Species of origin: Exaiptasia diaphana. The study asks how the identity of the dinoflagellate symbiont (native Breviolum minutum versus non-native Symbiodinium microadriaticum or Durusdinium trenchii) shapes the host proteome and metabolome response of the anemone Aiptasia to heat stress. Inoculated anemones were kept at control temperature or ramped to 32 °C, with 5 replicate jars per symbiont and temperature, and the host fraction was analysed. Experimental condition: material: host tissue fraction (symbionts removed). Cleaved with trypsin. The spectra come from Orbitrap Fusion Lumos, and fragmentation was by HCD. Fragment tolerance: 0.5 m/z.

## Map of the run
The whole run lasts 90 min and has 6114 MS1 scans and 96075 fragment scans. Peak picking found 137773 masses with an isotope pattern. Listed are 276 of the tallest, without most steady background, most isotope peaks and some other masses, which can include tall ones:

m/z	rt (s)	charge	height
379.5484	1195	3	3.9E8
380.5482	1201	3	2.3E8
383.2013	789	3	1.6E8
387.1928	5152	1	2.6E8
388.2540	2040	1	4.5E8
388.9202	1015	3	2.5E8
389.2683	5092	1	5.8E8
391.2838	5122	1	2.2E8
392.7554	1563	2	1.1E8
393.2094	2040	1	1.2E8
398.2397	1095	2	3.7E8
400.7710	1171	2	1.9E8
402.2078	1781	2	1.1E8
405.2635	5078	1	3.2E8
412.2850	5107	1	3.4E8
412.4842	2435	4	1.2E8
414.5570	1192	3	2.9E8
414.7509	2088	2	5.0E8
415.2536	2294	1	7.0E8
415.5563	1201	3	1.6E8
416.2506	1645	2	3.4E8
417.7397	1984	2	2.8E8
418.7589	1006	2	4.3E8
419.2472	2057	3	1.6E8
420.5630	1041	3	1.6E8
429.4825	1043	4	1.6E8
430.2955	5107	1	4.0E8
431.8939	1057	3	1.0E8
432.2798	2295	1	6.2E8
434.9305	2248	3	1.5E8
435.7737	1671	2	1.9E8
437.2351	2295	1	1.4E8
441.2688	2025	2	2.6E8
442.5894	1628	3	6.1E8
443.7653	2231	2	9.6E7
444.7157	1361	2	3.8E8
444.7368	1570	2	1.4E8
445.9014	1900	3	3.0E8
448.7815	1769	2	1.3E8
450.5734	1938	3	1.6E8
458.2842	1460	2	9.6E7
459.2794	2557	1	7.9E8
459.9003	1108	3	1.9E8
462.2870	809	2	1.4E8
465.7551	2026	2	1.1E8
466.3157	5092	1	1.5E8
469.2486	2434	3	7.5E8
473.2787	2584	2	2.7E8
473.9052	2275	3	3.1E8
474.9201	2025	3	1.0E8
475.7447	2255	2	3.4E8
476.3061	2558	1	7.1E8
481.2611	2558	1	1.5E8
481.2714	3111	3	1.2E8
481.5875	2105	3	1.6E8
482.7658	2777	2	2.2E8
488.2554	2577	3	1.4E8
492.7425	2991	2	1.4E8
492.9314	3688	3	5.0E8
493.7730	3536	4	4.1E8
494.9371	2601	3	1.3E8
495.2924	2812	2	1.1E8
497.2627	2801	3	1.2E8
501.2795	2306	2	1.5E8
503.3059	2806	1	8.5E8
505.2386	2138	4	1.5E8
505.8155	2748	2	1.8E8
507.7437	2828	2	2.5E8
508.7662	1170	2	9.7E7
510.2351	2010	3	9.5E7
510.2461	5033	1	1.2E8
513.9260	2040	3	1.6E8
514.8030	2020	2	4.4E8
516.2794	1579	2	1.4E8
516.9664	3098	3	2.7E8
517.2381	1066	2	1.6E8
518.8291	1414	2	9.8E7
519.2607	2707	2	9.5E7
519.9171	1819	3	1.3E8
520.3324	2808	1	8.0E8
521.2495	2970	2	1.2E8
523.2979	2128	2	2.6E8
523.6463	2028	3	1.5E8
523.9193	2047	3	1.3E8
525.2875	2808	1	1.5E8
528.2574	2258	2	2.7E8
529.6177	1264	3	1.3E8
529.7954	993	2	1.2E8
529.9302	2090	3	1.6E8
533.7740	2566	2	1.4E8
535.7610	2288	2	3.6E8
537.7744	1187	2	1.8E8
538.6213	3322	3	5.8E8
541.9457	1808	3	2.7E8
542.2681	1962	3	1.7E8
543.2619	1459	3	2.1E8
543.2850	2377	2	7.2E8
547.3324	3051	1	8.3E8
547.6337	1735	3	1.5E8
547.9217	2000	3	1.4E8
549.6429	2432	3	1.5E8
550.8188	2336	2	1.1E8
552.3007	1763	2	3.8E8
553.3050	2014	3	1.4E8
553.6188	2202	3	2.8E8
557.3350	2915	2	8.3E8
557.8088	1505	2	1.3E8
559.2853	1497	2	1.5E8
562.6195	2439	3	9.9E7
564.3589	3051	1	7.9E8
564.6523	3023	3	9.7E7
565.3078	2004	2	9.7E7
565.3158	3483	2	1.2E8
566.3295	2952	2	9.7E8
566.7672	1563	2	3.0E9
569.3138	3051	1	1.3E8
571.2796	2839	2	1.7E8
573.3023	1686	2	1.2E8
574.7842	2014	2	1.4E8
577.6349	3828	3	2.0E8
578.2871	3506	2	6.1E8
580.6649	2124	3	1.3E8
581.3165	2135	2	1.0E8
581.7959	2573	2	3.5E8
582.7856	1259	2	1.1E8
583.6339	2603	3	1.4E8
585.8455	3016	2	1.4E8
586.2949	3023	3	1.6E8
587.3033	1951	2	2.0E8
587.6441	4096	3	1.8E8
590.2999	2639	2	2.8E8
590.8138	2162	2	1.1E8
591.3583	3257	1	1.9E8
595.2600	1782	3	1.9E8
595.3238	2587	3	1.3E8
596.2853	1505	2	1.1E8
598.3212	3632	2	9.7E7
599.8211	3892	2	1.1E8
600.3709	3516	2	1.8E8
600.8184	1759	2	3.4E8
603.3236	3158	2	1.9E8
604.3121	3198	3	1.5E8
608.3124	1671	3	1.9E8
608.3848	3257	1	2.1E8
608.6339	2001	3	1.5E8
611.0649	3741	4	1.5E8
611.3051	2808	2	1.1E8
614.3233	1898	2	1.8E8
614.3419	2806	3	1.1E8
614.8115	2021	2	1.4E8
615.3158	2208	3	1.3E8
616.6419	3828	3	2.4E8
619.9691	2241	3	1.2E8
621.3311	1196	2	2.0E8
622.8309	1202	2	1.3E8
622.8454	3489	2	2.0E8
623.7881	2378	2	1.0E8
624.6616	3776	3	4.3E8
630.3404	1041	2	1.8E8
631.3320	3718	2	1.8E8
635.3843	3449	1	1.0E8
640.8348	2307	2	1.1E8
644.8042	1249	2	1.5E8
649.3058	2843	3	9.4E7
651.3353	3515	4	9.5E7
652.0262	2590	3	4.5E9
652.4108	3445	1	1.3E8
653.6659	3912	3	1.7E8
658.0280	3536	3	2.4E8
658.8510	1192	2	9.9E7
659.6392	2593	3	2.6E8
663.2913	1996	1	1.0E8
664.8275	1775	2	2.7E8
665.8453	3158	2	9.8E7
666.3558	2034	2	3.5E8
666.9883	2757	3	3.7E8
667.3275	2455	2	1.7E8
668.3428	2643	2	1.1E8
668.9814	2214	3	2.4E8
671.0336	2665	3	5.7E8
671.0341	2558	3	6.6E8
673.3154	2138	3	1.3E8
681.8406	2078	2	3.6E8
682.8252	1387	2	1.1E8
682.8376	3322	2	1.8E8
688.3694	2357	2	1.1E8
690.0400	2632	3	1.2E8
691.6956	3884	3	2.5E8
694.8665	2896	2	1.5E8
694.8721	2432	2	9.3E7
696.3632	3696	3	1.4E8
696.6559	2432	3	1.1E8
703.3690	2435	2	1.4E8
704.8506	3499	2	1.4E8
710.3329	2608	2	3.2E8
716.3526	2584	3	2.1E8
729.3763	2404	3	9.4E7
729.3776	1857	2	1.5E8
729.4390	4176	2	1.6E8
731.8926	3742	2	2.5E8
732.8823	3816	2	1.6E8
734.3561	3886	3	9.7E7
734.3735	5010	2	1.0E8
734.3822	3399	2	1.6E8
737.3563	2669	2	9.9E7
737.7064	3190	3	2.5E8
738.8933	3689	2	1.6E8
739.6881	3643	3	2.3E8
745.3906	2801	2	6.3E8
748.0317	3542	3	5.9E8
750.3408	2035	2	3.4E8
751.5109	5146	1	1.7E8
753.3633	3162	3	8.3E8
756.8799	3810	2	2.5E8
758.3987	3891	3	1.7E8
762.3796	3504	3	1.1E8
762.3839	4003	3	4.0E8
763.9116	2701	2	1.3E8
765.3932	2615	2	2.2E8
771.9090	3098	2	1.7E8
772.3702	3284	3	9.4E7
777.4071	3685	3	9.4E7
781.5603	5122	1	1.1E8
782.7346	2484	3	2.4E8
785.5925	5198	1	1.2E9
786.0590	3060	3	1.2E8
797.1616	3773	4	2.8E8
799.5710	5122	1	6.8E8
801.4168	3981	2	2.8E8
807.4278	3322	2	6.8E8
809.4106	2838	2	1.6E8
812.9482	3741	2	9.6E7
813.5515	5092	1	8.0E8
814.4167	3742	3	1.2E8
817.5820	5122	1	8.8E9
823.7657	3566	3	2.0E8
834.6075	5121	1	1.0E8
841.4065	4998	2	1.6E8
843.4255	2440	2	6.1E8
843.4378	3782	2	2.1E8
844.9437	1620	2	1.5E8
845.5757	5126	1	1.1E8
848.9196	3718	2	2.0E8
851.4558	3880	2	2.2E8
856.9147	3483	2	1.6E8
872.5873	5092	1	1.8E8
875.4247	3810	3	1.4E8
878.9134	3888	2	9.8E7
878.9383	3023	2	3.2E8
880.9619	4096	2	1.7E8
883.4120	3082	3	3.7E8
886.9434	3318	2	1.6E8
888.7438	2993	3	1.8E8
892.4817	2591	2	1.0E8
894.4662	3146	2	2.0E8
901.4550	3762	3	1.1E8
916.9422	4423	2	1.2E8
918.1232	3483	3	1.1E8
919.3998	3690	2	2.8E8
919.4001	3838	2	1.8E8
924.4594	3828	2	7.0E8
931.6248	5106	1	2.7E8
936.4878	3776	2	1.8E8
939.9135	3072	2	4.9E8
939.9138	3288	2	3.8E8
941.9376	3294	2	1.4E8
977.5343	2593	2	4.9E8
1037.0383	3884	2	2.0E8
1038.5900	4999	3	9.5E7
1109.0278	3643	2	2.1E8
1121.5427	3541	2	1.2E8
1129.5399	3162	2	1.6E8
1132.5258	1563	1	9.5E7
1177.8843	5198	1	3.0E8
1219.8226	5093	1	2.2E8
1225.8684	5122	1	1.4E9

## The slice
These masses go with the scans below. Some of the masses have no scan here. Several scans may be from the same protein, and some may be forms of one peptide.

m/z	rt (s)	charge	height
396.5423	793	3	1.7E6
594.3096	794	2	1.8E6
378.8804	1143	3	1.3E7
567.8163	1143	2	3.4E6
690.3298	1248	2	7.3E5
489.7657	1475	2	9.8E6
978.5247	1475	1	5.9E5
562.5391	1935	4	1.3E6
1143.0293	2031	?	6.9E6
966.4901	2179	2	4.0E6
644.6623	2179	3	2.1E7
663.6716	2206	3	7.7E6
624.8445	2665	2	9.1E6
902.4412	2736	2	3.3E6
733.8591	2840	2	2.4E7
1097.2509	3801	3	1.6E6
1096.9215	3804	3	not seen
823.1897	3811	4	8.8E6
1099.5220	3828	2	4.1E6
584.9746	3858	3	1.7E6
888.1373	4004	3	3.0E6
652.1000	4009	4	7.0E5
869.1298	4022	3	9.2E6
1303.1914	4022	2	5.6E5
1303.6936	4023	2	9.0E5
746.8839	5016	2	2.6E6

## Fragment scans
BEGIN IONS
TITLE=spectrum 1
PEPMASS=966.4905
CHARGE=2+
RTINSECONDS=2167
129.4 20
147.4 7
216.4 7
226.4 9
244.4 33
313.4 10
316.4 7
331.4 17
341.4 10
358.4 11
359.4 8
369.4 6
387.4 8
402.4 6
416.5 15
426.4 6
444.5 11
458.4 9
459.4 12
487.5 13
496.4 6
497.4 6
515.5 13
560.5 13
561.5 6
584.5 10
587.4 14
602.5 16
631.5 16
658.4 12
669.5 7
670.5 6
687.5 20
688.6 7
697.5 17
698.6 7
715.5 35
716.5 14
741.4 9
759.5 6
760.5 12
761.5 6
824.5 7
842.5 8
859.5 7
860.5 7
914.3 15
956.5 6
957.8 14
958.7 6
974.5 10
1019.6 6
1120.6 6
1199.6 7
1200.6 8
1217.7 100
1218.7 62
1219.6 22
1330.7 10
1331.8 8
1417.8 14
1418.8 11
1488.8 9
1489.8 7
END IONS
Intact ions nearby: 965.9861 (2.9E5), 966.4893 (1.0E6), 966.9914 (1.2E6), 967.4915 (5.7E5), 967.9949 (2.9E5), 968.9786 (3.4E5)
Peak labels:
147.4,y1
244.4,y2
358.4,y3
459.4,y4
560.5,y5
631.5,y6
760.5,y7
859.5,y8
1019.6,y9
1120.6,y10
1217.7,y11
1330.7,y12
1417.8,y13
1488.8,y14
216.4,b2
331.4,b3
444.5,b4
515.5,b5
602.5,b6
715.5,b7
341.4,y3-NH3
842.5,y8-NH3
1199.6,y11-H2O
1200.6,y11-NH3
313.4,b3-H2O
426.4,b4-H2O
497.4,b5-H2O
584.5,b6-H2O
697.5,b7-H2O
416.5,a4
487.5,a5
687.5,a7
957.8,precursor-H2O^2
561.5,y5 isotope
716.5,b7 isotope
761.5,y7 isotope
1218.7,y11 isotope
1331.8,y12 isotope
1418.8,y13 isotope
1489.8,y14 isotope
Call: KSDIASLPTC[Carbamidomethyl]VEATTNPK
Chance of being right: 0.99
Source protein: Cytosol aminopeptidase domain-containing protein (A0A913X1F1)

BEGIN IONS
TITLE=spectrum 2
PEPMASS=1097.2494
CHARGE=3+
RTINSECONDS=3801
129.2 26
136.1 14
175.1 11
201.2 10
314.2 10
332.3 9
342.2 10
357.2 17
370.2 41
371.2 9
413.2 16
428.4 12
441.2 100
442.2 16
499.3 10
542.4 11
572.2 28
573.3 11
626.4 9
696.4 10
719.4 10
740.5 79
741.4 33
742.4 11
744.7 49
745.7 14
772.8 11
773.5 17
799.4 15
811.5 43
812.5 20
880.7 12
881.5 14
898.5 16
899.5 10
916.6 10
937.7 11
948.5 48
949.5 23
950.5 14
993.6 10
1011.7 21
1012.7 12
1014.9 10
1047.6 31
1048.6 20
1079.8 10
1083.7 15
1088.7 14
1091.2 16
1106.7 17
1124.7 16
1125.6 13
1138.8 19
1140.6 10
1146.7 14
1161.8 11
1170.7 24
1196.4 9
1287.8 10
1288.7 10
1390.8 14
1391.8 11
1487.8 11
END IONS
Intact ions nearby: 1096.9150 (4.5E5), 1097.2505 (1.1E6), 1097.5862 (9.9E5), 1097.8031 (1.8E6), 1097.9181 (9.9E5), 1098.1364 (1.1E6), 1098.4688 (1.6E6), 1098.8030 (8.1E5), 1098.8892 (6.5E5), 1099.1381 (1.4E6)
Peak labels:
175.1,y1
542.4,y5
740.5,y7
811.5,y8
948.5,y9
1047.6,y10
1146.7,y11
1390.8,y13
1487.8,y14
744.7,y14^2
772.8,y15^2
937.7,y18^2
1196.4,y22^2
357.2,b3
499.3,b5
799.4,b8
898.5,b9
1011.7,b10
1124.7,b11
1287.8,b12
370.2,y3-H2O
626.4,y6-NH3
993.6,b10-H2O
1106.7,b11-H2O
201.2,a2
1091.2,precursor-H2O^3
136.1,imm(Y)
741.4,y7 isotope
812.5,y8 isotope
899.5,b9 isotope
949.5,y9 isotope
1012.7,b10 isotope
1048.6,y10 isotope
1125.6,b11 isotope
1288.7,b12 isotope
1391.8,y13 isotope
Call: LDQAAGKDVLLYQLSEGPPFVVHAPTGPVNR with an M+1 precursor
Chance of being right: 0.95
Source protein: Cytosol aminopeptidase domain-containing protein (A0A913X1F1)

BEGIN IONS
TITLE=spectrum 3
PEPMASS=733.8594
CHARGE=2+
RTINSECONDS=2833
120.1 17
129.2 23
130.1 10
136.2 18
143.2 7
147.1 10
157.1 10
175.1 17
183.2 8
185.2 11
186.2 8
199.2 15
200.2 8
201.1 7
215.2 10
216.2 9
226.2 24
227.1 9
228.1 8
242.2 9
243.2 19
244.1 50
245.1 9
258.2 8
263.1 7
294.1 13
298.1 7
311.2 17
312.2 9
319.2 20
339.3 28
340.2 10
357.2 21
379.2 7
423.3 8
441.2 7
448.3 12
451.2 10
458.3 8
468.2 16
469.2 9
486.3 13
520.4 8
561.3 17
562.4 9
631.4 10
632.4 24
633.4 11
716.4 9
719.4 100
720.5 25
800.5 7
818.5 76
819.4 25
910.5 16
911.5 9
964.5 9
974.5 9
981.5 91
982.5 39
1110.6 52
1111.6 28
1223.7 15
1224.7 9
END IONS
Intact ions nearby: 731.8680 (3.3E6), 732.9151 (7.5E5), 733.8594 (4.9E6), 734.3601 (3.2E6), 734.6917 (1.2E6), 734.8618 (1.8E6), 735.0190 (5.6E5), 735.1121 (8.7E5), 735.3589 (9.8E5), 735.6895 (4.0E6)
Peak labels:
175.1,y1
319.2,y3
448.3,y4
561.3,y5
632.4,y6
719.4,y7
818.5,y8
981.5,y9
1110.6,y10
1223.7,y11
244.1,b2
357.2,b3
486.3,b4
157.1,y1-H2O
215.2,y2-NH3
800.5,y8-H2O
964.5,y9-NH3
226.2,b2-H2O
339.3,b3-H2O
468.2,b4-H2O
631.4,b5-H2O
458.3,a4
136.2,imm(Y)
633.4,y6 isotope
720.5,y7 isotope
819.4,y8 isotope
982.5,y9 isotope
1111.6,y10 isotope
1224.7,y11 isotope
Call: ENLEYVSALESGR
Chance of being right: 0.99
Source protein: Cytosol aminopeptidase domain-containing protein (A0A913X1F1)

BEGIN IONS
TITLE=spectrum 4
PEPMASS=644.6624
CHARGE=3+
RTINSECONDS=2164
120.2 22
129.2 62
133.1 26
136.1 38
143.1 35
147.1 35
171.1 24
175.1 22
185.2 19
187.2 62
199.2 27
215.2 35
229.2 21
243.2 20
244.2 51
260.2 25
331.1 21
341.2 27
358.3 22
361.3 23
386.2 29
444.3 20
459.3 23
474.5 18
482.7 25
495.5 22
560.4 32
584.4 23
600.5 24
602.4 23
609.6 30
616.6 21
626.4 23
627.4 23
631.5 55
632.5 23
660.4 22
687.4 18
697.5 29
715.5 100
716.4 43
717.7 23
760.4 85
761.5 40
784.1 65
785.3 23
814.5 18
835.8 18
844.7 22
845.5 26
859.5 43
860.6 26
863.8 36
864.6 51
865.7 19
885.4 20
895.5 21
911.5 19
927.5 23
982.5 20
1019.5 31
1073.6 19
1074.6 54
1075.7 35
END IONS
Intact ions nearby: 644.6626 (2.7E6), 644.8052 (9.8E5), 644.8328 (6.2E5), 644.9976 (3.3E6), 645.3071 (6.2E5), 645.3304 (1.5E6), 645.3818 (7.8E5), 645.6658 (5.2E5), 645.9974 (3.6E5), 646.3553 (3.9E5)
Same neutral mass as scan 1, in a different charge state and at about the same time. The peaks in common include scan 1's y2, y3, y4, y5, y6, y7, y8 and y9.
Peak labels:
147.1,y1
244.2,y2
358.3,y3
459.3,y4
560.4,y5
631.5,y6
760.4,y7
859.5,y8
1019.5,y9
609.6,y11^2
331.1,b3
444.3,b4
602.4,b6
715.5,b7
1073.6,b10
129.2,y1-H2O
600.5,y11-H2O^2
199.2,b2-NH3
584.4,b6-H2O
697.5,b7-H2O
895.5,b9-H2O
632.5,y6 isotope
716.4,b7 isotope
761.5,y7 isotope
860.6,y8 isotope
Call: KSDIASLPTC[Carbamidomethyl]VEATTNPK
Chance of being right: 0.99
Source protein: Cytosol aminopeptidase domain-containing protein (A0A913X1F1)

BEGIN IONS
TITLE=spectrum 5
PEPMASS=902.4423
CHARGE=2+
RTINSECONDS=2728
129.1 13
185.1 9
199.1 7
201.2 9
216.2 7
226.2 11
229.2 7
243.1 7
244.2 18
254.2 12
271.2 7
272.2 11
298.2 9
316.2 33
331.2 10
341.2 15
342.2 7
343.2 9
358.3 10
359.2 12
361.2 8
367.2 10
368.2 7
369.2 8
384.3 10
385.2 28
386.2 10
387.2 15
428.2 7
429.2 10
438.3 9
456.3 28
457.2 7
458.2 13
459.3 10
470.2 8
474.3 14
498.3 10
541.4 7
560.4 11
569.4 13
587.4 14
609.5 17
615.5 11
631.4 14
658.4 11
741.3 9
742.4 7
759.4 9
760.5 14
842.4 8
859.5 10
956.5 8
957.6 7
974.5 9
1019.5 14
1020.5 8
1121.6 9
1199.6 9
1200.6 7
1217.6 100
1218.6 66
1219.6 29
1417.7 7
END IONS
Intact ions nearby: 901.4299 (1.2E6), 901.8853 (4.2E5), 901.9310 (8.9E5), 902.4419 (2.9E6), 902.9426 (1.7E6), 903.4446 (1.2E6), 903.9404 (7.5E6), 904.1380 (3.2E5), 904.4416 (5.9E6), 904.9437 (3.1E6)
Against scan 4, this peptide measures about 128.10 Da lighter. The peaks in common include scan 4's y3, y4, y5, y6, y7, y8, y9 and y11^2. Moved by the same mass: that scan's b4 to 316.2 (b3 here), b6 to 474.3 (b5 here), b7 to 587.4 (b6 here).
Peak labels:
244.2,y2
358.3,y3
459.3,y4
560.4,y5
631.4,y6
760.5,y7
859.5,y8
1019.5,y9
1217.6,y11
609.5,y11^2
1417.7,y13
316.2,b3
387.2,b4
474.3,b5
587.4,b6
129.1,y1-H2O
226.2,y2-H2O
341.2,y3-NH3
1199.6,y11-H2O
185.1,b2-H2O
298.2,b3-H2O
369.2,b4-H2O
456.3,b5-H2O
569.4,b6-H2O
359.2,a4
1020.5,y9 isotope
1218.6,y11 isotope
Call: SDIASLPTC[Carbamidomethyl]VEATTNPK
Chance of being right: 0.99
Source protein: Cytosol aminopeptidase domain-containing protein (A0A913X1F1)

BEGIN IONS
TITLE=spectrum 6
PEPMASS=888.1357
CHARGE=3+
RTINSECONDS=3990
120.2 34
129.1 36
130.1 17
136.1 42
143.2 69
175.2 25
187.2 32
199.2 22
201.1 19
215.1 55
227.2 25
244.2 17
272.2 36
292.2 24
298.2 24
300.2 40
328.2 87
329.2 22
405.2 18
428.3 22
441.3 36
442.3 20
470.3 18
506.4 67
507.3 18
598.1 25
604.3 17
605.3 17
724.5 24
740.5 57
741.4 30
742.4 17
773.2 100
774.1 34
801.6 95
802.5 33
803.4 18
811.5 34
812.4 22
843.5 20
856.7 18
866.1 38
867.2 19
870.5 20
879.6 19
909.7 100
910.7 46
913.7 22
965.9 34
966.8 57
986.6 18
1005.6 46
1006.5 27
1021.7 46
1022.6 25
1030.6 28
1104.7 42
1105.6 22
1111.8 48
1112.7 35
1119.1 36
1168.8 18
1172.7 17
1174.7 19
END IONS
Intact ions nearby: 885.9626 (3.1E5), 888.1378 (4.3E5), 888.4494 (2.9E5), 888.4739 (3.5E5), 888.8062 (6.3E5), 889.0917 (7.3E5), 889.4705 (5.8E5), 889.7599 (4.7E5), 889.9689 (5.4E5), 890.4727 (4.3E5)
Peak labels:
175.2,y1
740.5,y7
811.5,y8
1005.6,y9
1104.7,y10
724.5,y13^2
773.2,y14^2
801.6,y15^2
866.1,y16^2
909.7,y17^2
965.9,y18^2
1111.8,y20^2
215.1,b2
328.2,b3
441.3,b4
604.3,b5
187.2,a2
300.2,a3
120.2,imm(F)
136.1,imm(Y)
741.4,y7 isotope
812.4,y8 isotope
1006.5,y9 isotope
1105.6,y10 isotope
Call: DVLLYQLSEGPPFVVH[Carbamidomethyl]APTGPVNR
Chance of being right: 0.90
Source protein: Cytosol aminopeptidase domain-containing protein (A0A913X1F1)

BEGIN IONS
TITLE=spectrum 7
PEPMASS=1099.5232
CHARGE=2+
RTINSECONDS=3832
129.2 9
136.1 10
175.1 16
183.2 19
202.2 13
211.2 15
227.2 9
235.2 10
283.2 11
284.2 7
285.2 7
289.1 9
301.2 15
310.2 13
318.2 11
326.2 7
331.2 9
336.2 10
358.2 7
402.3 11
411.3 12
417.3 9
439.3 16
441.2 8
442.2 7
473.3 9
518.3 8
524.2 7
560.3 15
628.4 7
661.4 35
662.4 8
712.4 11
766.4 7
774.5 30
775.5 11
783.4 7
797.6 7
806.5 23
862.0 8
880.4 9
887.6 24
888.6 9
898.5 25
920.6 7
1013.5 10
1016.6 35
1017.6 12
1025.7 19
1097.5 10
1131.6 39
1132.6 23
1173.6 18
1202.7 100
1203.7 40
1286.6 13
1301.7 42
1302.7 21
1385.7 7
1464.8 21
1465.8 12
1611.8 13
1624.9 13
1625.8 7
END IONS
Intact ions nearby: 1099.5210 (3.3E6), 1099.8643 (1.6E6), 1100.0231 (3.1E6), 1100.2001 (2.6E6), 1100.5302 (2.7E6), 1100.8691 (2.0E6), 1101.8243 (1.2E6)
Peak labels:
175.1,y1
331.2,y3
402.3,y4
473.3,y5
560.3,y6
661.4,y7
774.5,y8
887.6,y9
1016.6,y10
1131.6,y11
1202.7,y12
1301.7,y13
1464.8,y14
1624.9,y15
202.2,b2
301.2,b3
358.2,b4
283.2,b3-H2O
880.4,b8-NH3
417.3,a5
136.1,imm(Y)
662.4,y7 isotope
775.5,y8 isotope
888.6,y9 isotope
1017.6,y10 isotope
1132.6,y11 isotope
1203.7,y12 isotope
1302.7,y13 isotope
1465.8,y14 isotope
1625.8,y15 isotope
Call: NSVGSEC[Carbamidomethyl]YVADEIITSAAGVR
Chance of being right: 0.99
Source protein: Cytosol aminopeptidase domain-containing protein (A0A913X1F1)

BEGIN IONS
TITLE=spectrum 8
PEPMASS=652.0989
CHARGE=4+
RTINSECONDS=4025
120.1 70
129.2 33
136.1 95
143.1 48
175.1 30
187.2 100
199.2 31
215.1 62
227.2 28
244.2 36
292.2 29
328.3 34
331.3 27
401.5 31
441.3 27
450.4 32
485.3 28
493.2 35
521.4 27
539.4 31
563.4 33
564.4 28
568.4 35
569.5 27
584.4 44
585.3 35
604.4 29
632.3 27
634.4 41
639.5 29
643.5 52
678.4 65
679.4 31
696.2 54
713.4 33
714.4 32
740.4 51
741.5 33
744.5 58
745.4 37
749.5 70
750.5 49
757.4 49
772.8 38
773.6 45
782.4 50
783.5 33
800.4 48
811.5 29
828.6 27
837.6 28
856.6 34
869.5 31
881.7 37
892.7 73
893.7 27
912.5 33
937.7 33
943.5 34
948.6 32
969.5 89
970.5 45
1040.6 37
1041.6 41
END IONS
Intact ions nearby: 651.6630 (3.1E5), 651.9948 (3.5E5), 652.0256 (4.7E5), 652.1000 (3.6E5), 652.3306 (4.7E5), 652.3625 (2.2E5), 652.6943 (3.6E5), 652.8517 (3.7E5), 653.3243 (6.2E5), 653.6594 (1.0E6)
Against scan 6, this peptide measures about 57.02 Da lighter. The peaks in common include scan 6's b2, b3, b4, b5, y1, y7 and y8. Moved by the same mass, divided by the ion's charge: that scan's y9 to 948.6, y13^2 to 696.2, y14^2 to 744.5, y16^2 to 837.6, y18^2 to 937.7.
Peak labels:
175.1,y1
485.3,y4
643.5,y6
740.4,y7
811.5,y8
948.6,y9
696.2,y13^2
744.5,y14^2
837.6,y16^2
937.7,y18^2
215.1,b2
328.3,b3
441.3,b4
604.4,b5
187.2,a2
828.6,b7-NH3 or y16-H2O^2
120.1,imm(F)
136.1,imm(Y)
Call: DVLLYQLSEGPPFVVHAPTGPVNR
Chance of being right: 0.99
Source protein: Cytosol aminopeptidase domain-containing protein (A0A913X1F1)

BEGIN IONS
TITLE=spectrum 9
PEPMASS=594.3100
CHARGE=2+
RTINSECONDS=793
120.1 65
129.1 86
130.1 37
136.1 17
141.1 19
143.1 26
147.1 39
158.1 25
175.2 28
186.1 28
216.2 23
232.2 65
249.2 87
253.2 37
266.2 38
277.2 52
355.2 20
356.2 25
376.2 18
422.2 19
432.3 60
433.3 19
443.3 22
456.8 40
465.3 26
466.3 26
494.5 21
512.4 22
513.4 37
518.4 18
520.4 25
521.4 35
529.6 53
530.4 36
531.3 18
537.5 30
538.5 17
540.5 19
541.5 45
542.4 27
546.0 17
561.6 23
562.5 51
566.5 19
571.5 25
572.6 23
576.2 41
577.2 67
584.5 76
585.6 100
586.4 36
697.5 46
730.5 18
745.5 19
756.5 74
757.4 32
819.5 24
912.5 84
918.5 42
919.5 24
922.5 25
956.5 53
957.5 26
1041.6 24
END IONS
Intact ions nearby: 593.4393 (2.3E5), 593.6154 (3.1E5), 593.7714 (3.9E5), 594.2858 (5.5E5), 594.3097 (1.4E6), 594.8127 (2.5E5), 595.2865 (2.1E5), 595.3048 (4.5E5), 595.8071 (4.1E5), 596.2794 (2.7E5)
Peak labels:
175.2,y1
232.2,y2
432.3,y4
819.5,y8
918.5,y9
540.5,b5
756.5,b7
956.5,b9
158.1,y1-NH3
253.2,b2-NH3
512.4,a5
585.6,precursor-H2O^2
433.3,y4 isotope
757.4,b7 isotope
919.5,y9 isotope
957.5,b9 isotope
Call: IRVGNTDAEGR
Chance of being right: 0.99
Source protein: Cytosol aminopeptidase domain-containing protein (A0A913X1F1)

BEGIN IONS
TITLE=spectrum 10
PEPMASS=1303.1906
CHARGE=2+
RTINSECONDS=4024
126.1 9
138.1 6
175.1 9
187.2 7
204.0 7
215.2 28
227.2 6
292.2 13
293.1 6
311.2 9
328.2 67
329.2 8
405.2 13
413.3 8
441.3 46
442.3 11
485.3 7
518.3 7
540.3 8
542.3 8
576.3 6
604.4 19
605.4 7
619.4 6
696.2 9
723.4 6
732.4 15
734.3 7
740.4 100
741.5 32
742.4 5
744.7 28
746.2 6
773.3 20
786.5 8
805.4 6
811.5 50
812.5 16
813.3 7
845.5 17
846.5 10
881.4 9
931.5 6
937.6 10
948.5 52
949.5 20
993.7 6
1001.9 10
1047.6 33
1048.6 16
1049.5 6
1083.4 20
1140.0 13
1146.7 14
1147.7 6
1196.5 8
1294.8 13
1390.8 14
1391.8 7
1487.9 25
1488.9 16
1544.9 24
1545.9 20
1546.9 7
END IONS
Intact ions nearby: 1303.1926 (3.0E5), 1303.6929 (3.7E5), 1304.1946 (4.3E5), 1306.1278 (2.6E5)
The same neutral mass as scan 8, in a different charge state and at about the same time. The peaks in common include that scan's y1, y4, y7, y8, y9, y13^2, y14^2 and y18^2.
Peak labels:
175.1,y1
485.3,y4
542.3,y5
740.4,y7
811.5,y8
948.5,y9
1047.6,y10
1146.7,y11
1390.8,y13
696.2,y13^2
1487.9,y14
744.7,y14^2
1544.9,y15
773.3,y15^2
881.4,y17^2
937.6,y18^2
1083.4,y20^2
1196.5,y22^2
215.2,b2
328.2,b3
441.3,b4
604.4,b5
732.4,b6
845.5,b7
723.4,y7-NH3
931.5,y9-NH3
311.2,b3-NH3
187.2,a2
413.3,a4
576.3,a5
442.3,b4 isotope
605.4,b5 isotope
741.5,y7 isotope
812.5,y8 isotope
846.5,b7 isotope
949.5,y9 isotope
1048.6,y10 isotope
1147.7,y11 isotope
1391.8,y13 isotope
1488.9,y14 isotope
1545.9,y15 isotope
Call: DVLLYQLSEGPPFVVHAPTGPVNR
Chance of being right: 0.99
Source protein: Cytosol aminopeptidase domain-containing protein (A0A913X1F1)

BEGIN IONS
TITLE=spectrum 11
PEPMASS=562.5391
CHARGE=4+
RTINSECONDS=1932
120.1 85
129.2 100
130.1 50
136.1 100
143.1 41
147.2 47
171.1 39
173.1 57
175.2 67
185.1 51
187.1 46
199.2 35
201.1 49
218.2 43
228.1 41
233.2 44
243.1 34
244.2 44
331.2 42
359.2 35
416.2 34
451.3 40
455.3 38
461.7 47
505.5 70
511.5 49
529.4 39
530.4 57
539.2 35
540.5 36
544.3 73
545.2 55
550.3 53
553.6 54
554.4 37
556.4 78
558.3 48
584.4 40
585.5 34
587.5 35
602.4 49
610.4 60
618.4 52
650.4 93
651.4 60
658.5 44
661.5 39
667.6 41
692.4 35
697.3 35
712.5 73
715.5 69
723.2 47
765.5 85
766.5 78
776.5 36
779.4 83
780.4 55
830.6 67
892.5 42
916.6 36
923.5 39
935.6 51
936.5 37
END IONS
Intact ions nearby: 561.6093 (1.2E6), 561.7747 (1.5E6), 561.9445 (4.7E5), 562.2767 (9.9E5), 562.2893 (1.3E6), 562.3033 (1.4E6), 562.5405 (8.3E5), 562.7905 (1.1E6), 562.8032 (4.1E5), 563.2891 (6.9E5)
Peak labels:
147.2,y1
218.2,y2
558.3,y5
587.5,y11^2
667.6,y12^2
331.2,b3
602.4,b6
715.5,b7
Call: KSDIASLPTC[Carbamidomethyl]VEATTNPKDAK with an M+1 precursor
Chance of being right: 0.99
Source protein: Cytosol aminopeptidase domain-containing protein (A0A913X1F1)

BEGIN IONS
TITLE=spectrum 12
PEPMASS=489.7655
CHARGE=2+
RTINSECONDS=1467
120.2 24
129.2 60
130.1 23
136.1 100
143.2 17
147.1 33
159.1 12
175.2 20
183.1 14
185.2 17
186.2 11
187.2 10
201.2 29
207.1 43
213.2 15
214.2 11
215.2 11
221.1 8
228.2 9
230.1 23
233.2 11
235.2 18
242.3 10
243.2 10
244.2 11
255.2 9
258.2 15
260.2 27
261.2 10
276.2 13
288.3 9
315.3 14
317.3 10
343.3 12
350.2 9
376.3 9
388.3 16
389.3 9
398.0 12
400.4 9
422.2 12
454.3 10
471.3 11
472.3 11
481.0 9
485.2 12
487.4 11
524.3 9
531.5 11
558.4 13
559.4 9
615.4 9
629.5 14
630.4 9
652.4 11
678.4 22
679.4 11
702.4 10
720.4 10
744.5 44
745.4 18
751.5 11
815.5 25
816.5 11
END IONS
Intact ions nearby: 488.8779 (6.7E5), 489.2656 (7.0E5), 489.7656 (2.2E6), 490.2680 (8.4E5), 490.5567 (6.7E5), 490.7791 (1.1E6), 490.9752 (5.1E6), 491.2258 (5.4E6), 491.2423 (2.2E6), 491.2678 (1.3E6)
Peak labels:
147.1,y1
260.2,y2
317.3,y3
388.3,y4
487.4,y5
244.2,y5^2
558.4,y6
629.5,y7
315.3,y7^2
744.5,y8
815.5,y9
235.2,b2
350.2,b3
129.2,y1-H2O
242.3,y2-H2O
243.2,y2-NH3
207.1,a2
481.0,precursor-H2O^2
745.4,y8 isotope
816.5,y9 isotope
Call: YADAAVAGIK
Chance of being right: 0.99
Source protein: Cytosol aminopeptidase domain-containing protein (A0A913X1F1)

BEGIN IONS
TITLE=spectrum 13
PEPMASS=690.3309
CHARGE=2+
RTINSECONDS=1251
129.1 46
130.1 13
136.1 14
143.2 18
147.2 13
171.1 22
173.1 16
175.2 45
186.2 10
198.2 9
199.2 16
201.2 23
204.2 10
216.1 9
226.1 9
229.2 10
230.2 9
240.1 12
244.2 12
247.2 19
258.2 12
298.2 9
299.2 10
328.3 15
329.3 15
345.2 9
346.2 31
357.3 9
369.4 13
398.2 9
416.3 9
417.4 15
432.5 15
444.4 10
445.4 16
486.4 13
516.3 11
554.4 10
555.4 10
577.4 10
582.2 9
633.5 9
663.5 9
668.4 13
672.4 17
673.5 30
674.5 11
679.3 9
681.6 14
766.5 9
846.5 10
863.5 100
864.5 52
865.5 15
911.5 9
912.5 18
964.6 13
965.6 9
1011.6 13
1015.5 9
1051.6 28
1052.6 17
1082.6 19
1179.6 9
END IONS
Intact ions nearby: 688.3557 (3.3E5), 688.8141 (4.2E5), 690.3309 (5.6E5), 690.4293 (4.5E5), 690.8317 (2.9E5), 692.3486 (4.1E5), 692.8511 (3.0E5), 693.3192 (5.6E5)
Peak labels:
175.2,y1
679.3,y5
766.5,y6
863.5,y7
432.5,y7^2
964.6,y8
1051.6,y9
1179.6,y10
201.2,b2
329.3,b3
416.3,b4
846.5,y7-NH3
398.2,b4-H2O
173.1,a2
681.6,precursor-H2O^2
136.1,imm(Y)
864.5,y7 isotope
965.6,y8 isotope
1052.6,y9 isotope
Call: AEQSTPSNYNLR
Chance of being right: 0.99
Source protein: Non-canonical purine NTP phosphatase/PRRC1 domain-containing protein (A0A913Y8L3)

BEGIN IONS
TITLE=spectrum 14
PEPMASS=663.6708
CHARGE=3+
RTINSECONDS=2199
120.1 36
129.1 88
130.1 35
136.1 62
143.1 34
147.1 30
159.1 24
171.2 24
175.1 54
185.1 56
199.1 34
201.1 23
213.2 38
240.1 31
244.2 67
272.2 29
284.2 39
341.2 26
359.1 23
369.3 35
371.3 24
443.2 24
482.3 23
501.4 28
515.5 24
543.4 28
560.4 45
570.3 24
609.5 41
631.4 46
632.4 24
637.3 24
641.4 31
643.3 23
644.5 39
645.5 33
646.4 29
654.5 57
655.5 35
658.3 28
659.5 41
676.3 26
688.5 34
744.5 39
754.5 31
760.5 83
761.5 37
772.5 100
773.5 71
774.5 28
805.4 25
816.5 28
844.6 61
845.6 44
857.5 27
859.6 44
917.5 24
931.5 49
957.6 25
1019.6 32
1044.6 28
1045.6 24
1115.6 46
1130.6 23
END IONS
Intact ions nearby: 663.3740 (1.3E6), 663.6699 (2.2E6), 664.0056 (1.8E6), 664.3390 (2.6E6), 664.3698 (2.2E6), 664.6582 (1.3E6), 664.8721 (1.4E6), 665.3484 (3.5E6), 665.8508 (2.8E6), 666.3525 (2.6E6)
Peak labels:
147.1,y1
244.2,y2
560.4,y5
631.4,y6
760.5,y7
859.6,y8
1019.6,y9
609.5,y11^2
659.5,b6
772.5,b7
1130.6,b10
816.5,b15^2
129.1,y1-H2O
341.2,y3-NH3
543.4,y5-NH3
371.3,b3-NH3
641.4,b6-H2O
754.5,b7-H2O
501.4,b4 or y9-H2O^2
632.4,y6 isotope
761.5,y7 isotope
Call: [Carbamidomethyl]-KSDIASLPTC[Carbamidomethyl]VEATTNPK
Chance of being right: 0.40
Other candidates: KSD[Carbamidomethyl]IASLPTC[Carbamidomethyl]VEATTNPK (0.35)
Source protein: Cytosol aminopeptidase domain-containing protein (A0A913X1F1), if the peptide is right

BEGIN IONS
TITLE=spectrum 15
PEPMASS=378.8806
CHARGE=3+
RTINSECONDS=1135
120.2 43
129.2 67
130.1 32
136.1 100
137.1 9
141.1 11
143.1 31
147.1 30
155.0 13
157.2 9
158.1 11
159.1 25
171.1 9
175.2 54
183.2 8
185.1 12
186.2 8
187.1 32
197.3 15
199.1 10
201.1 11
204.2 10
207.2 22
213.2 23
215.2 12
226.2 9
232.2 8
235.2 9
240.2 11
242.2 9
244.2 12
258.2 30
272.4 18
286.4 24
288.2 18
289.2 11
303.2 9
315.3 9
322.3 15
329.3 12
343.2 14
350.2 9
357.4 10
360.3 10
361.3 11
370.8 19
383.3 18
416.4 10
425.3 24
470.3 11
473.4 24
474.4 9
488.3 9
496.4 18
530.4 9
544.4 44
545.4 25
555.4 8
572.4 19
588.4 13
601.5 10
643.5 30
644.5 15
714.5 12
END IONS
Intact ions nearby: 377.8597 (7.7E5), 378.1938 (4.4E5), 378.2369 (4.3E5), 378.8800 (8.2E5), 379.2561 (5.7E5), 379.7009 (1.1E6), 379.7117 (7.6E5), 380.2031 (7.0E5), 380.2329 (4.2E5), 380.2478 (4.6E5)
Against scan 12, the neutral mass is about 156.10 Da heavier. The peaks in common include scan 12's b2 and b3. Shifted by that mass: scan 12's y1 to 303.2 (y2 here), y2 to 416.4 (y3 here), y3 to 473.4 (y4 here), y4 to 544.4 (y5 here), y5 to 643.5 (y6 here).
Peak labels:
175.2,y1
303.2,y2
416.4,y3
473.4,y4
544.4,y5
643.5,y6
714.5,y7
235.2,b2
350.2,b3
360.3,b8^2
157.2,y1-H2O
207.2,a2
322.3,y6^2 or a3
136.1,imm(Y)
474.4,y4 isotope
644.5,y6 isotope
Call: YADAAVAGIKR
Chance of being right: 0.99
Source protein: Cytosol aminopeptidase domain-containing protein (A0A913X1F1)

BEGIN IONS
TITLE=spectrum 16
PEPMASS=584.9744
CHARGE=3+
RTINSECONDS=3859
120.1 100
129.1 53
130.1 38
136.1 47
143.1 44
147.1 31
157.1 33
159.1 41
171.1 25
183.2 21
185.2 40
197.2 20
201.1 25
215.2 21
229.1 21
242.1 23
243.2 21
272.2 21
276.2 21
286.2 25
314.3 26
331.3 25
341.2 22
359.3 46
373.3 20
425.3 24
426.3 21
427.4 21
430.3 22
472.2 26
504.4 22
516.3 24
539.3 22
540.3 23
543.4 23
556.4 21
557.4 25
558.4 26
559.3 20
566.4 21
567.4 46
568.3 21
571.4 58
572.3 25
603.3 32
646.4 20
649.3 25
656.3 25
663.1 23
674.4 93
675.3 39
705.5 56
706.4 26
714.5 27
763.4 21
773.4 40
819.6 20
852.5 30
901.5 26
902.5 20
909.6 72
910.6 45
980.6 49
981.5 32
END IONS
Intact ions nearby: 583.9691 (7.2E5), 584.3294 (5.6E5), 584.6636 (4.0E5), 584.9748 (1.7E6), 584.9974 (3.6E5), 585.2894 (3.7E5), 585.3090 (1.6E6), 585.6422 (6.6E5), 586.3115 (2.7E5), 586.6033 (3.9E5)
Peak labels:
147.1,y1
331.3,y3
430.3,y4
558.4,y5
705.5,y6
852.5,y7
909.6,y8
980.6,y9
819.6,y16^2
603.3,b6
674.4,b7
773.4,b8
901.5,b10
129.1,y1-H2O
201.1,y2-NH3
314.3,y3-NH3
656.3,b7-H2O
540.3,y10^2 or y5-H2O
120.1,imm(F)
675.3,b7 isotope
706.4,y6 isotope
910.6,y8 isotope
981.5,y9 isotope
Call: DKC[Carbamidomethyl]GAAAVAGFFQVLAK
Chance of being right: 0.99
Source protein: Cytosol aminopeptidase domain-containing protein (A0A913X1F1)

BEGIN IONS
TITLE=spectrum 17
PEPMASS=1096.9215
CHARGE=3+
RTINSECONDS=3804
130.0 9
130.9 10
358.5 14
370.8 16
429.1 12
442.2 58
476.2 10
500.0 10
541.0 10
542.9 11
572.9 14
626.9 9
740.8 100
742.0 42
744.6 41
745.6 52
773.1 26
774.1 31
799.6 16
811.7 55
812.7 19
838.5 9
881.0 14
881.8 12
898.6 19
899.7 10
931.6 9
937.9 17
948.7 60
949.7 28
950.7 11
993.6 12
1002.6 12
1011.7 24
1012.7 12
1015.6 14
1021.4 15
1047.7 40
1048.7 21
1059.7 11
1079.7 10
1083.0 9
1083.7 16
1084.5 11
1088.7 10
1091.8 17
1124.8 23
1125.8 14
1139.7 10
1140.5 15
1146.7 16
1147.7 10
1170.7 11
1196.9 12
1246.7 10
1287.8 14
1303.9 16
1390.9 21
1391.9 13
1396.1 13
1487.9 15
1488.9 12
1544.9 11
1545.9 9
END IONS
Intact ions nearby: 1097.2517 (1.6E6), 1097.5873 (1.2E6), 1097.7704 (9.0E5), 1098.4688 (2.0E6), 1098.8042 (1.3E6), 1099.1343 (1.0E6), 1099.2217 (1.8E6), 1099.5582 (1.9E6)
Compared with scan 10, this peptide measures about 683.38 Da heavier. Recurring here: that scan's y11, y13, y14, y14^2, y15, y15^2, y17^2 and y18^2. Moved by the same mass: scan 10's b2 to 898.6 (b9 here), b3 to 1011.7 (b10 here), b4 to 1124.8 (b11 here), b5 to 1287.8 (b12 here).
Peak labels:
740.8,y7
370.8,y7^2
811.7,y8
948.7,y9
1047.7,y10
1146.7,y11
1390.9,y13
1487.9,y14
744.6,y14^2
1544.9,y15
773.1,y15^2
881.0,y17^2
937.9,y18^2
1139.7,y21^2
1396.1,y26^2
1059.7,y30^3
898.6,b9
1011.7,b10
1124.8,b11
1287.8,b12
931.6,y9-NH3
799.6,b8 or b15-H2O^2
812.7,y8 isotope
899.7,b9 isotope
949.7,y9 isotope
1012.7,b10 isotope
1048.7,y10 isotope
1125.8,b11 isotope
1147.7,y11 isotope
1391.9,y13 isotope
1488.9,y14 isotope
1545.9,y15 isotope
Call: LDQAAGKDVLLYQLSEGPPFVVHAPTGPVNR
Chance of being right: 0.99
Source protein: Cytosol aminopeptidase domain-containing protein (A0A913X1F1)

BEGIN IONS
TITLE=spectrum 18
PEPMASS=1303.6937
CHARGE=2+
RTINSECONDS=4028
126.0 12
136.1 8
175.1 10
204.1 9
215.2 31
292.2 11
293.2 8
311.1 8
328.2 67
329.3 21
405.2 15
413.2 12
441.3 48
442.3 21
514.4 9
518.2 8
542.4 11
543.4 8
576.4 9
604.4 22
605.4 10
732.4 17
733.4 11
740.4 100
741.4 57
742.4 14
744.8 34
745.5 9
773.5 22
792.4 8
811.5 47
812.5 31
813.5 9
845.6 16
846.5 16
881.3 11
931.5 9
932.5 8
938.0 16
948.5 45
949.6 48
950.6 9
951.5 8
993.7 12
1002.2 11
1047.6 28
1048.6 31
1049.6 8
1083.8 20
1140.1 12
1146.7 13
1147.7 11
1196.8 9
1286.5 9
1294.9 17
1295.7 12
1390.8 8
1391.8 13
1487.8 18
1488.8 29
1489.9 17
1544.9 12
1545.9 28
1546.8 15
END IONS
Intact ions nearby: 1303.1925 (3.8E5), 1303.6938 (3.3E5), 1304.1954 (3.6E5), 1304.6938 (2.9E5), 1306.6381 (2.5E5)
Against scan 10, the neutral mass is about 1.01 Da heavier. Recurring here: that scan's b6, b7, y1, y14^2, y15^2, y18^2, y20^2 and y22^2.
Peak labels:
175.1,y1
741.4,y7
949.6,y9
1048.6,y10
1391.8,y13
1488.8,y14
744.8,y14^2
1545.9,y15
773.5,y15^2
938.0,y18^2
1002.2,y19^2
1083.8,y20^2
1140.1,y21^2
1196.8,y22^2
215.2,b2
328.2,b3
441.3,b4
604.4,b5
732.4,b6
845.6,b7
931.5,y9-H2O
413.2,a4
576.4,a5
1294.9,precursor-H2O^2
136.1,imm(Y)
605.4,b5 isotope
742.4,y7 isotope
950.6,y9 isotope
1049.6,y10 isotope
1489.9,y14 isotope
1546.8,y15 isotope
Call: DVLLYQLSEGPPFVVHAPTGPVN[Deamidated]R
Chance of being right: 0.60
Other candidates: DVLLYQLSEGPPFVVHAPTGPVNR with an M+1 precursor (0.30)
Source protein: Cytosol aminopeptidase domain-containing protein (A0A913X1F1)

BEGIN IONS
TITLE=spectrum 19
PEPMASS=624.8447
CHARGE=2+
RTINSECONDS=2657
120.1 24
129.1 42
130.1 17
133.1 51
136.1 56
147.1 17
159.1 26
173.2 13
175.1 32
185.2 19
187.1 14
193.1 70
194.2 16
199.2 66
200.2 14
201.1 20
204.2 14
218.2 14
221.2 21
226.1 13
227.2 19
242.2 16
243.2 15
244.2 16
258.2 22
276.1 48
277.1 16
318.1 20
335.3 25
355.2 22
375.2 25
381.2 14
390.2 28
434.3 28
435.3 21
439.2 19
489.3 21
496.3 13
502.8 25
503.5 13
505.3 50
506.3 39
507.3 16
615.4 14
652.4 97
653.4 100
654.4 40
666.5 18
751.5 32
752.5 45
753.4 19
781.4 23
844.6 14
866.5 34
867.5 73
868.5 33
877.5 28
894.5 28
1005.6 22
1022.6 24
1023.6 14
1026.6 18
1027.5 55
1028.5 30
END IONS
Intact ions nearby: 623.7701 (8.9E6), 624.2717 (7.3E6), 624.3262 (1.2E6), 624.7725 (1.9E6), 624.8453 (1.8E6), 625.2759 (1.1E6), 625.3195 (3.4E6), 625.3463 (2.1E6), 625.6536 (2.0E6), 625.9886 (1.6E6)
Peak labels:
147.1,y1
204.2,y2
390.2,y4
489.3,y5
652.4,y6
781.4,y7
894.5,y8
1022.6,y9
227.2,b2
355.2,b3
129.1,y1-H2O
187.1,y2-NH3
877.5,y8-NH3
1005.6,y9-NH3
1027.5,b9-H2O
199.2,a2
136.1,imm(Y)
1023.6,y9 isotope
1028.5,b9-H2O isotope
Call: LIQLEYVGEGK
Chance of being right: 0.99
Source protein: Cytosol aminopeptidase domain-containing protein (A0A913X1F1)

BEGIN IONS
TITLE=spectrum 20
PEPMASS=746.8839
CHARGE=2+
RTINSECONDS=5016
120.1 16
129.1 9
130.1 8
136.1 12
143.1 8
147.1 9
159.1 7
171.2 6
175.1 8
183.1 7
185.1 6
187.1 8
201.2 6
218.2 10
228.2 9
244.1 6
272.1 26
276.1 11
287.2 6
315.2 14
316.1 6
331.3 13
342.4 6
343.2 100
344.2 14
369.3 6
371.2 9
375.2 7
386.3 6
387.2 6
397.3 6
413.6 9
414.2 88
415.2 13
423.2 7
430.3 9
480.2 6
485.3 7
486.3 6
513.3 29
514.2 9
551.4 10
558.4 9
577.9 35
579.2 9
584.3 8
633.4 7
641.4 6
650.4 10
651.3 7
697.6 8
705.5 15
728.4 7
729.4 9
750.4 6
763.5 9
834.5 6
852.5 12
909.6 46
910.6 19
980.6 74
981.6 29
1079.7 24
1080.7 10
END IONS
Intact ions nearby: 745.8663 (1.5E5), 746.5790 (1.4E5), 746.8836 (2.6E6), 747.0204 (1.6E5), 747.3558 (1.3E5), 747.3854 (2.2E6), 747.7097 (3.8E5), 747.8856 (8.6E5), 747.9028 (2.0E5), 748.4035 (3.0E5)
Against scan 16, this peptide measures about 260.15 Da lighter. The peaks in common include that scan's y1, y3, y4, y5, y6, y7, y8 and y9. Moved by the same mass: scan 16's b6 to 343.2 (b4 here), b7 to 414.2 (b5 here), b8 to 513.3 (b6 here), b10 to 641.4 (b8 here).
Peak labels:
147.1,y1
218.2,y2
331.3,y3
430.3,y4
558.4,y5
705.5,y6
852.5,y7
909.6,y8
980.6,y9
1079.7,y10
272.1,b3
343.2,b4
414.2,b5
513.3,b6
584.3,b7
641.4,b8
129.1,y1-H2O
183.1,b2-H2O
244.1,a3
315.2,a4
386.3,a5
485.3,a6
120.1,imm(F)
415.2,b5 isotope
514.2,b6 isotope
910.6,y8 isotope
981.6,y9 isotope
1080.7,y10 isotope
Call: C[Pyro-carbamidomethyl]GAAAVAGFFQVLAK
Chance of being right: 0.70
Source protein: Cytosol aminopeptidase domain-containing protein (A0A913X1F1), if the peptide is right

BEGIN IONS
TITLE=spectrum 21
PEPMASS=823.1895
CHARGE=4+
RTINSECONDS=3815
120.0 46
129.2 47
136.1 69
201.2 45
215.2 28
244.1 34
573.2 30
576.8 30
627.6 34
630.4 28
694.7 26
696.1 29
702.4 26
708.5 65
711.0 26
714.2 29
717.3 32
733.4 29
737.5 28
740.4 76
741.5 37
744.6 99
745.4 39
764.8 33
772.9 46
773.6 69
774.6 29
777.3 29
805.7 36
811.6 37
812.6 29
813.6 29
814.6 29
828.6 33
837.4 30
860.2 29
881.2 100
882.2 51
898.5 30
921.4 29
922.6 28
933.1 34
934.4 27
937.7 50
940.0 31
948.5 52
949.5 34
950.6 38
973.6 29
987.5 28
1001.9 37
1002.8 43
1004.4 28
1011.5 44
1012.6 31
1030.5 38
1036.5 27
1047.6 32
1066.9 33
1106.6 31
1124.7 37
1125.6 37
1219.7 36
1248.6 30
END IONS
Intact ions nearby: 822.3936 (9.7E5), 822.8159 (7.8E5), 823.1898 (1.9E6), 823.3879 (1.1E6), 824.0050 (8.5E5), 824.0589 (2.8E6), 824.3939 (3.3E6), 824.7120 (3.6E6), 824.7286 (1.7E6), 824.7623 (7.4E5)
Peak labels:
740.4,y7
811.6,y8
948.5,y9
1047.6,y10
696.1,y13^2
744.6,y14^2
772.9,y15^2
837.4,y16^2
881.2,y17^2
937.7,y18^2
1001.9,y19^2
898.5,b9
1011.5,b10
1124.7,b11
708.5,b13^2
1106.6,b11-H2O
201.2,a2
120.0,imm(F)
136.1,imm(Y)
741.5,y7 isotope
949.5,y9 isotope
1012.6,b10 isotope
Call: LDQAAGKDVLLYQLSEGPPFVVHAPTGPVNR with an M+1 precursor
Chance of being right: 0.90
Source protein: Cytosol aminopeptidase domain-containing protein (A0A913X1F1)

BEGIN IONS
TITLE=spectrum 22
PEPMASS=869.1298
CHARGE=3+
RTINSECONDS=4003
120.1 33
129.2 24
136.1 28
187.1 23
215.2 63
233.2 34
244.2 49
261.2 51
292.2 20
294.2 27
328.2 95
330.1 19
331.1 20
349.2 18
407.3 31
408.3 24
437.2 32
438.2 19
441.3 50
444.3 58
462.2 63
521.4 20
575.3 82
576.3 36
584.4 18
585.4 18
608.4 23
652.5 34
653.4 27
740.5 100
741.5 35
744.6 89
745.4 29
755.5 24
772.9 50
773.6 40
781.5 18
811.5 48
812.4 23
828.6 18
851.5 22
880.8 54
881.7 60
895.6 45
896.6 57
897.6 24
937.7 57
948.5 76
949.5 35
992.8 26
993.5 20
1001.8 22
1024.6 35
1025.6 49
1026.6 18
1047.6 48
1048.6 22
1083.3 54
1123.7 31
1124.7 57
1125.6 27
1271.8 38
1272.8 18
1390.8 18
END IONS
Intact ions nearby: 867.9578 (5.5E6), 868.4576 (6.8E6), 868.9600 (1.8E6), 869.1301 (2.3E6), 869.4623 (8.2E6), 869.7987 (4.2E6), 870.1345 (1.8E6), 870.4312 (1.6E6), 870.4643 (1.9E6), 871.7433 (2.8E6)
Same neutral mass as scan 10, in a different charge state and at about the same time. Recurring here: scan 10's y8, y9, y10, y13, y14^2, y15^2, y18^2 and y20^2.
Peak labels:
740.5,y7
811.5,y8
948.5,y9
1047.6,y10
1390.8,y13
744.6,y14^2
772.9,y15^2
880.8,y17^2
937.7,y18^2
1001.8,y19^2
1083.3,y20^2
215.2,b2
328.2,b3
441.3,b4
608.4,b11^2
187.1,a2
828.6,y16-H2O^2 or b7-NH3
120.1,imm(F)
136.1,imm(Y)
741.5,y7 isotope
812.4,y8 isotope
949.5,y9 isotope
1048.6,y10 isotope
Call: DVLLYQLSEGPPFVVHAPTGPVNR
Chance of being right: 0.99
Source protein: Cytosol aminopeptidase domain-containing protein (A0A913X1F1)

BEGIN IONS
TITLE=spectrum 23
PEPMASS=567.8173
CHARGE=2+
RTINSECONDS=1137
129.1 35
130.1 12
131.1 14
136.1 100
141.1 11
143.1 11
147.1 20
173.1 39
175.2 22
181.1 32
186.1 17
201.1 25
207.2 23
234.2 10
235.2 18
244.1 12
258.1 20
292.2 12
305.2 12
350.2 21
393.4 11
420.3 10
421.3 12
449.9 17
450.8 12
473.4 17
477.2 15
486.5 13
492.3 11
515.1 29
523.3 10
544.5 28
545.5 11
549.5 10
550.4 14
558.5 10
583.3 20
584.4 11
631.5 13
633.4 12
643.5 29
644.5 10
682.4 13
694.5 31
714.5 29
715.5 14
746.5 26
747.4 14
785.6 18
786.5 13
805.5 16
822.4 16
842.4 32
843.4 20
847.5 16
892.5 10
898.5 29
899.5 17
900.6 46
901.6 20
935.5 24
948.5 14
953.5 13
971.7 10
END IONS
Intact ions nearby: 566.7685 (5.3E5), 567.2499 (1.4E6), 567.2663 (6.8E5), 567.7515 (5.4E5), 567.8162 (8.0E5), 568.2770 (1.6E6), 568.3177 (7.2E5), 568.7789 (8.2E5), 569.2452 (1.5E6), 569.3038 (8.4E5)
Same neutral mass as scan 15, in a different charge state and at about the same time. Shared peaks include that scan's b2, b3, y1, y4, y5, y6 and y7.
Peak labels:
175.2,y1
473.4,y4
544.5,y5
643.5,y6
714.5,y7
785.6,y8
393.4,y8^2
900.6,y9
971.7,y10
486.5,y10^2
235.2,b2
350.2,b3
421.3,b4
492.3,b5
207.2,a2
545.5,y5 isotope
644.5,y6 isotope
715.5,y7 isotope
901.6,y9 isotope
Call: YADAAVAGIKR
Chance of being right: 0.99
Source protein: Cytosol aminopeptidase domain-containing protein (A0A913X1F1)

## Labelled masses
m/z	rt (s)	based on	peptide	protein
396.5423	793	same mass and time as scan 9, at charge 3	IRVGNTDAEGR	Cytosol aminopeptidase domain-containing protein (A0A913X1F1)
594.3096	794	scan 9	IRVGNTDAEGR	Cytosol aminopeptidase domain-containing protein (A0A913X1F1)
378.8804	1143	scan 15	YADAAVAGIKR	Cytosol aminopeptidase domain-containing protein (A0A913X1F1)
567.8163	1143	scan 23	YADAAVAGIKR	Cytosol aminopeptidase domain-containing protein (A0A913X1F1)
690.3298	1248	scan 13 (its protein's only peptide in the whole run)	AEQSTPSNYNLR	Non-canonical purine NTP phosphatase/PRRC1 domain-containing protein (A0A913Y8L3) (rests on one peptide)
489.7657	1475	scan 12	YADAAVAGIK	Cytosol aminopeptidase domain-containing protein (A0A913X1F1)
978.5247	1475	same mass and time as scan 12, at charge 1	YADAAVAGIK	Cytosol aminopeptidase domain-containing protein (A0A913X1F1)
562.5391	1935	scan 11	KSDIASLPTC[Carbamidomethyl]VEATTNPKDAK with an M+1 precursor	Cytosol aminopeptidase domain-containing protein (A0A913X1F1)
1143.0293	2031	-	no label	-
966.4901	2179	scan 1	KSDIASLPTC[Carbamidomethyl]VEATTNPK	Cytosol aminopeptidase domain-containing protein (A0A913X1F1)
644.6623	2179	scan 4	KSDIASLPTC[Carbamidomethyl]VEATTNPK	Cytosol aminopeptidase domain-containing protein (A0A913X1F1)
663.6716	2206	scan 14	[Carbamidomethyl]-KSDIASLPTC[Carbamidomethyl]VEATTNPK (only a guess)	Cytosol aminopeptidase domain-containing protein (A0A913X1F1), if the peptide is right
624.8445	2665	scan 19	LIQLEYVGEGK	Cytosol aminopeptidase domain-containing protein (A0A913X1F1)
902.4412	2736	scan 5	SDIASLPTC[Carbamidomethyl]VEATTNPK	Cytosol aminopeptidase domain-containing protein (A0A913X1F1)
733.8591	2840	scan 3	ENLEYVSALESGR	Cytosol aminopeptidase domain-containing protein (A0A913X1F1)
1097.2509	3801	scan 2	LDQAAGKDVLLYQLSEGPPFVVHAPTGPVNR with an M+1 precursor	Cytosol aminopeptidase domain-containing protein (A0A913X1F1)
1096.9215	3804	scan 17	LDQAAGKDVLLYQLSEGPPFVVHAPTGPVNR	Cytosol aminopeptidase domain-containing protein (A0A913X1F1)
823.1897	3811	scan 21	LDQAAGKDVLLYQLSEGPPFVVHAPTGPVNR with an M+1 precursor	Cytosol aminopeptidase domain-containing protein (A0A913X1F1)
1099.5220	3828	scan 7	NSVGSEC[Carbamidomethyl]YVADEIITSAAGVR	Cytosol aminopeptidase domain-containing protein (A0A913X1F1)
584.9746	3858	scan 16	DKC[Carbamidomethyl]GAAAVAGFFQVLAK	Cytosol aminopeptidase domain-containing protein (A0A913X1F1)
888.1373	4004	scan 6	DVLLYQLSEGPPFVVH[Carbamidomethyl]APTGPVNR	Cytosol aminopeptidase domain-containing protein (A0A913X1F1)
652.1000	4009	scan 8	DVLLYQLSEGPPFVVHAPTGPVNR	Cytosol aminopeptidase domain-containing protein (A0A913X1F1)
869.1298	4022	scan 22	DVLLYQLSEGPPFVVHAPTGPVNR	Cytosol aminopeptidase domain-containing protein (A0A913X1F1)
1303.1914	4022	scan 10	DVLLYQLSEGPPFVVHAPTGPVNR	Cytosol aminopeptidase domain-containing protein (A0A913X1F1)
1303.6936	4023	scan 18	DVLLYQLSEGPPFVVHAPTGPVN[Deamidated]R (uncertain)	Cytosol aminopeptidase domain-containing protein (A0A913X1F1)
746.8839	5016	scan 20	C[Pyro-carbamidomethyl]GAAAVAGFFQVLAK (uncertain)	Cytosol aminopeptidase domain-containing protein (A0A913X1F1), if the peptide is right

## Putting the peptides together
- Scans 1, 2, 3, 4, 5, 6, 7, 8, 9, 10, 11, 12, 15, 16, 17, 18, 19, 21, 22 and 23: 12 peptides of Cytosol aminopeptidase domain-containing protein (A0A913X1F1). These scans cover residues 4-24, 55-85, 93-103, 165-177, 244-254, 287-303 and 320-351 of its 413 residues. Scans 14 and 20 may belong here too.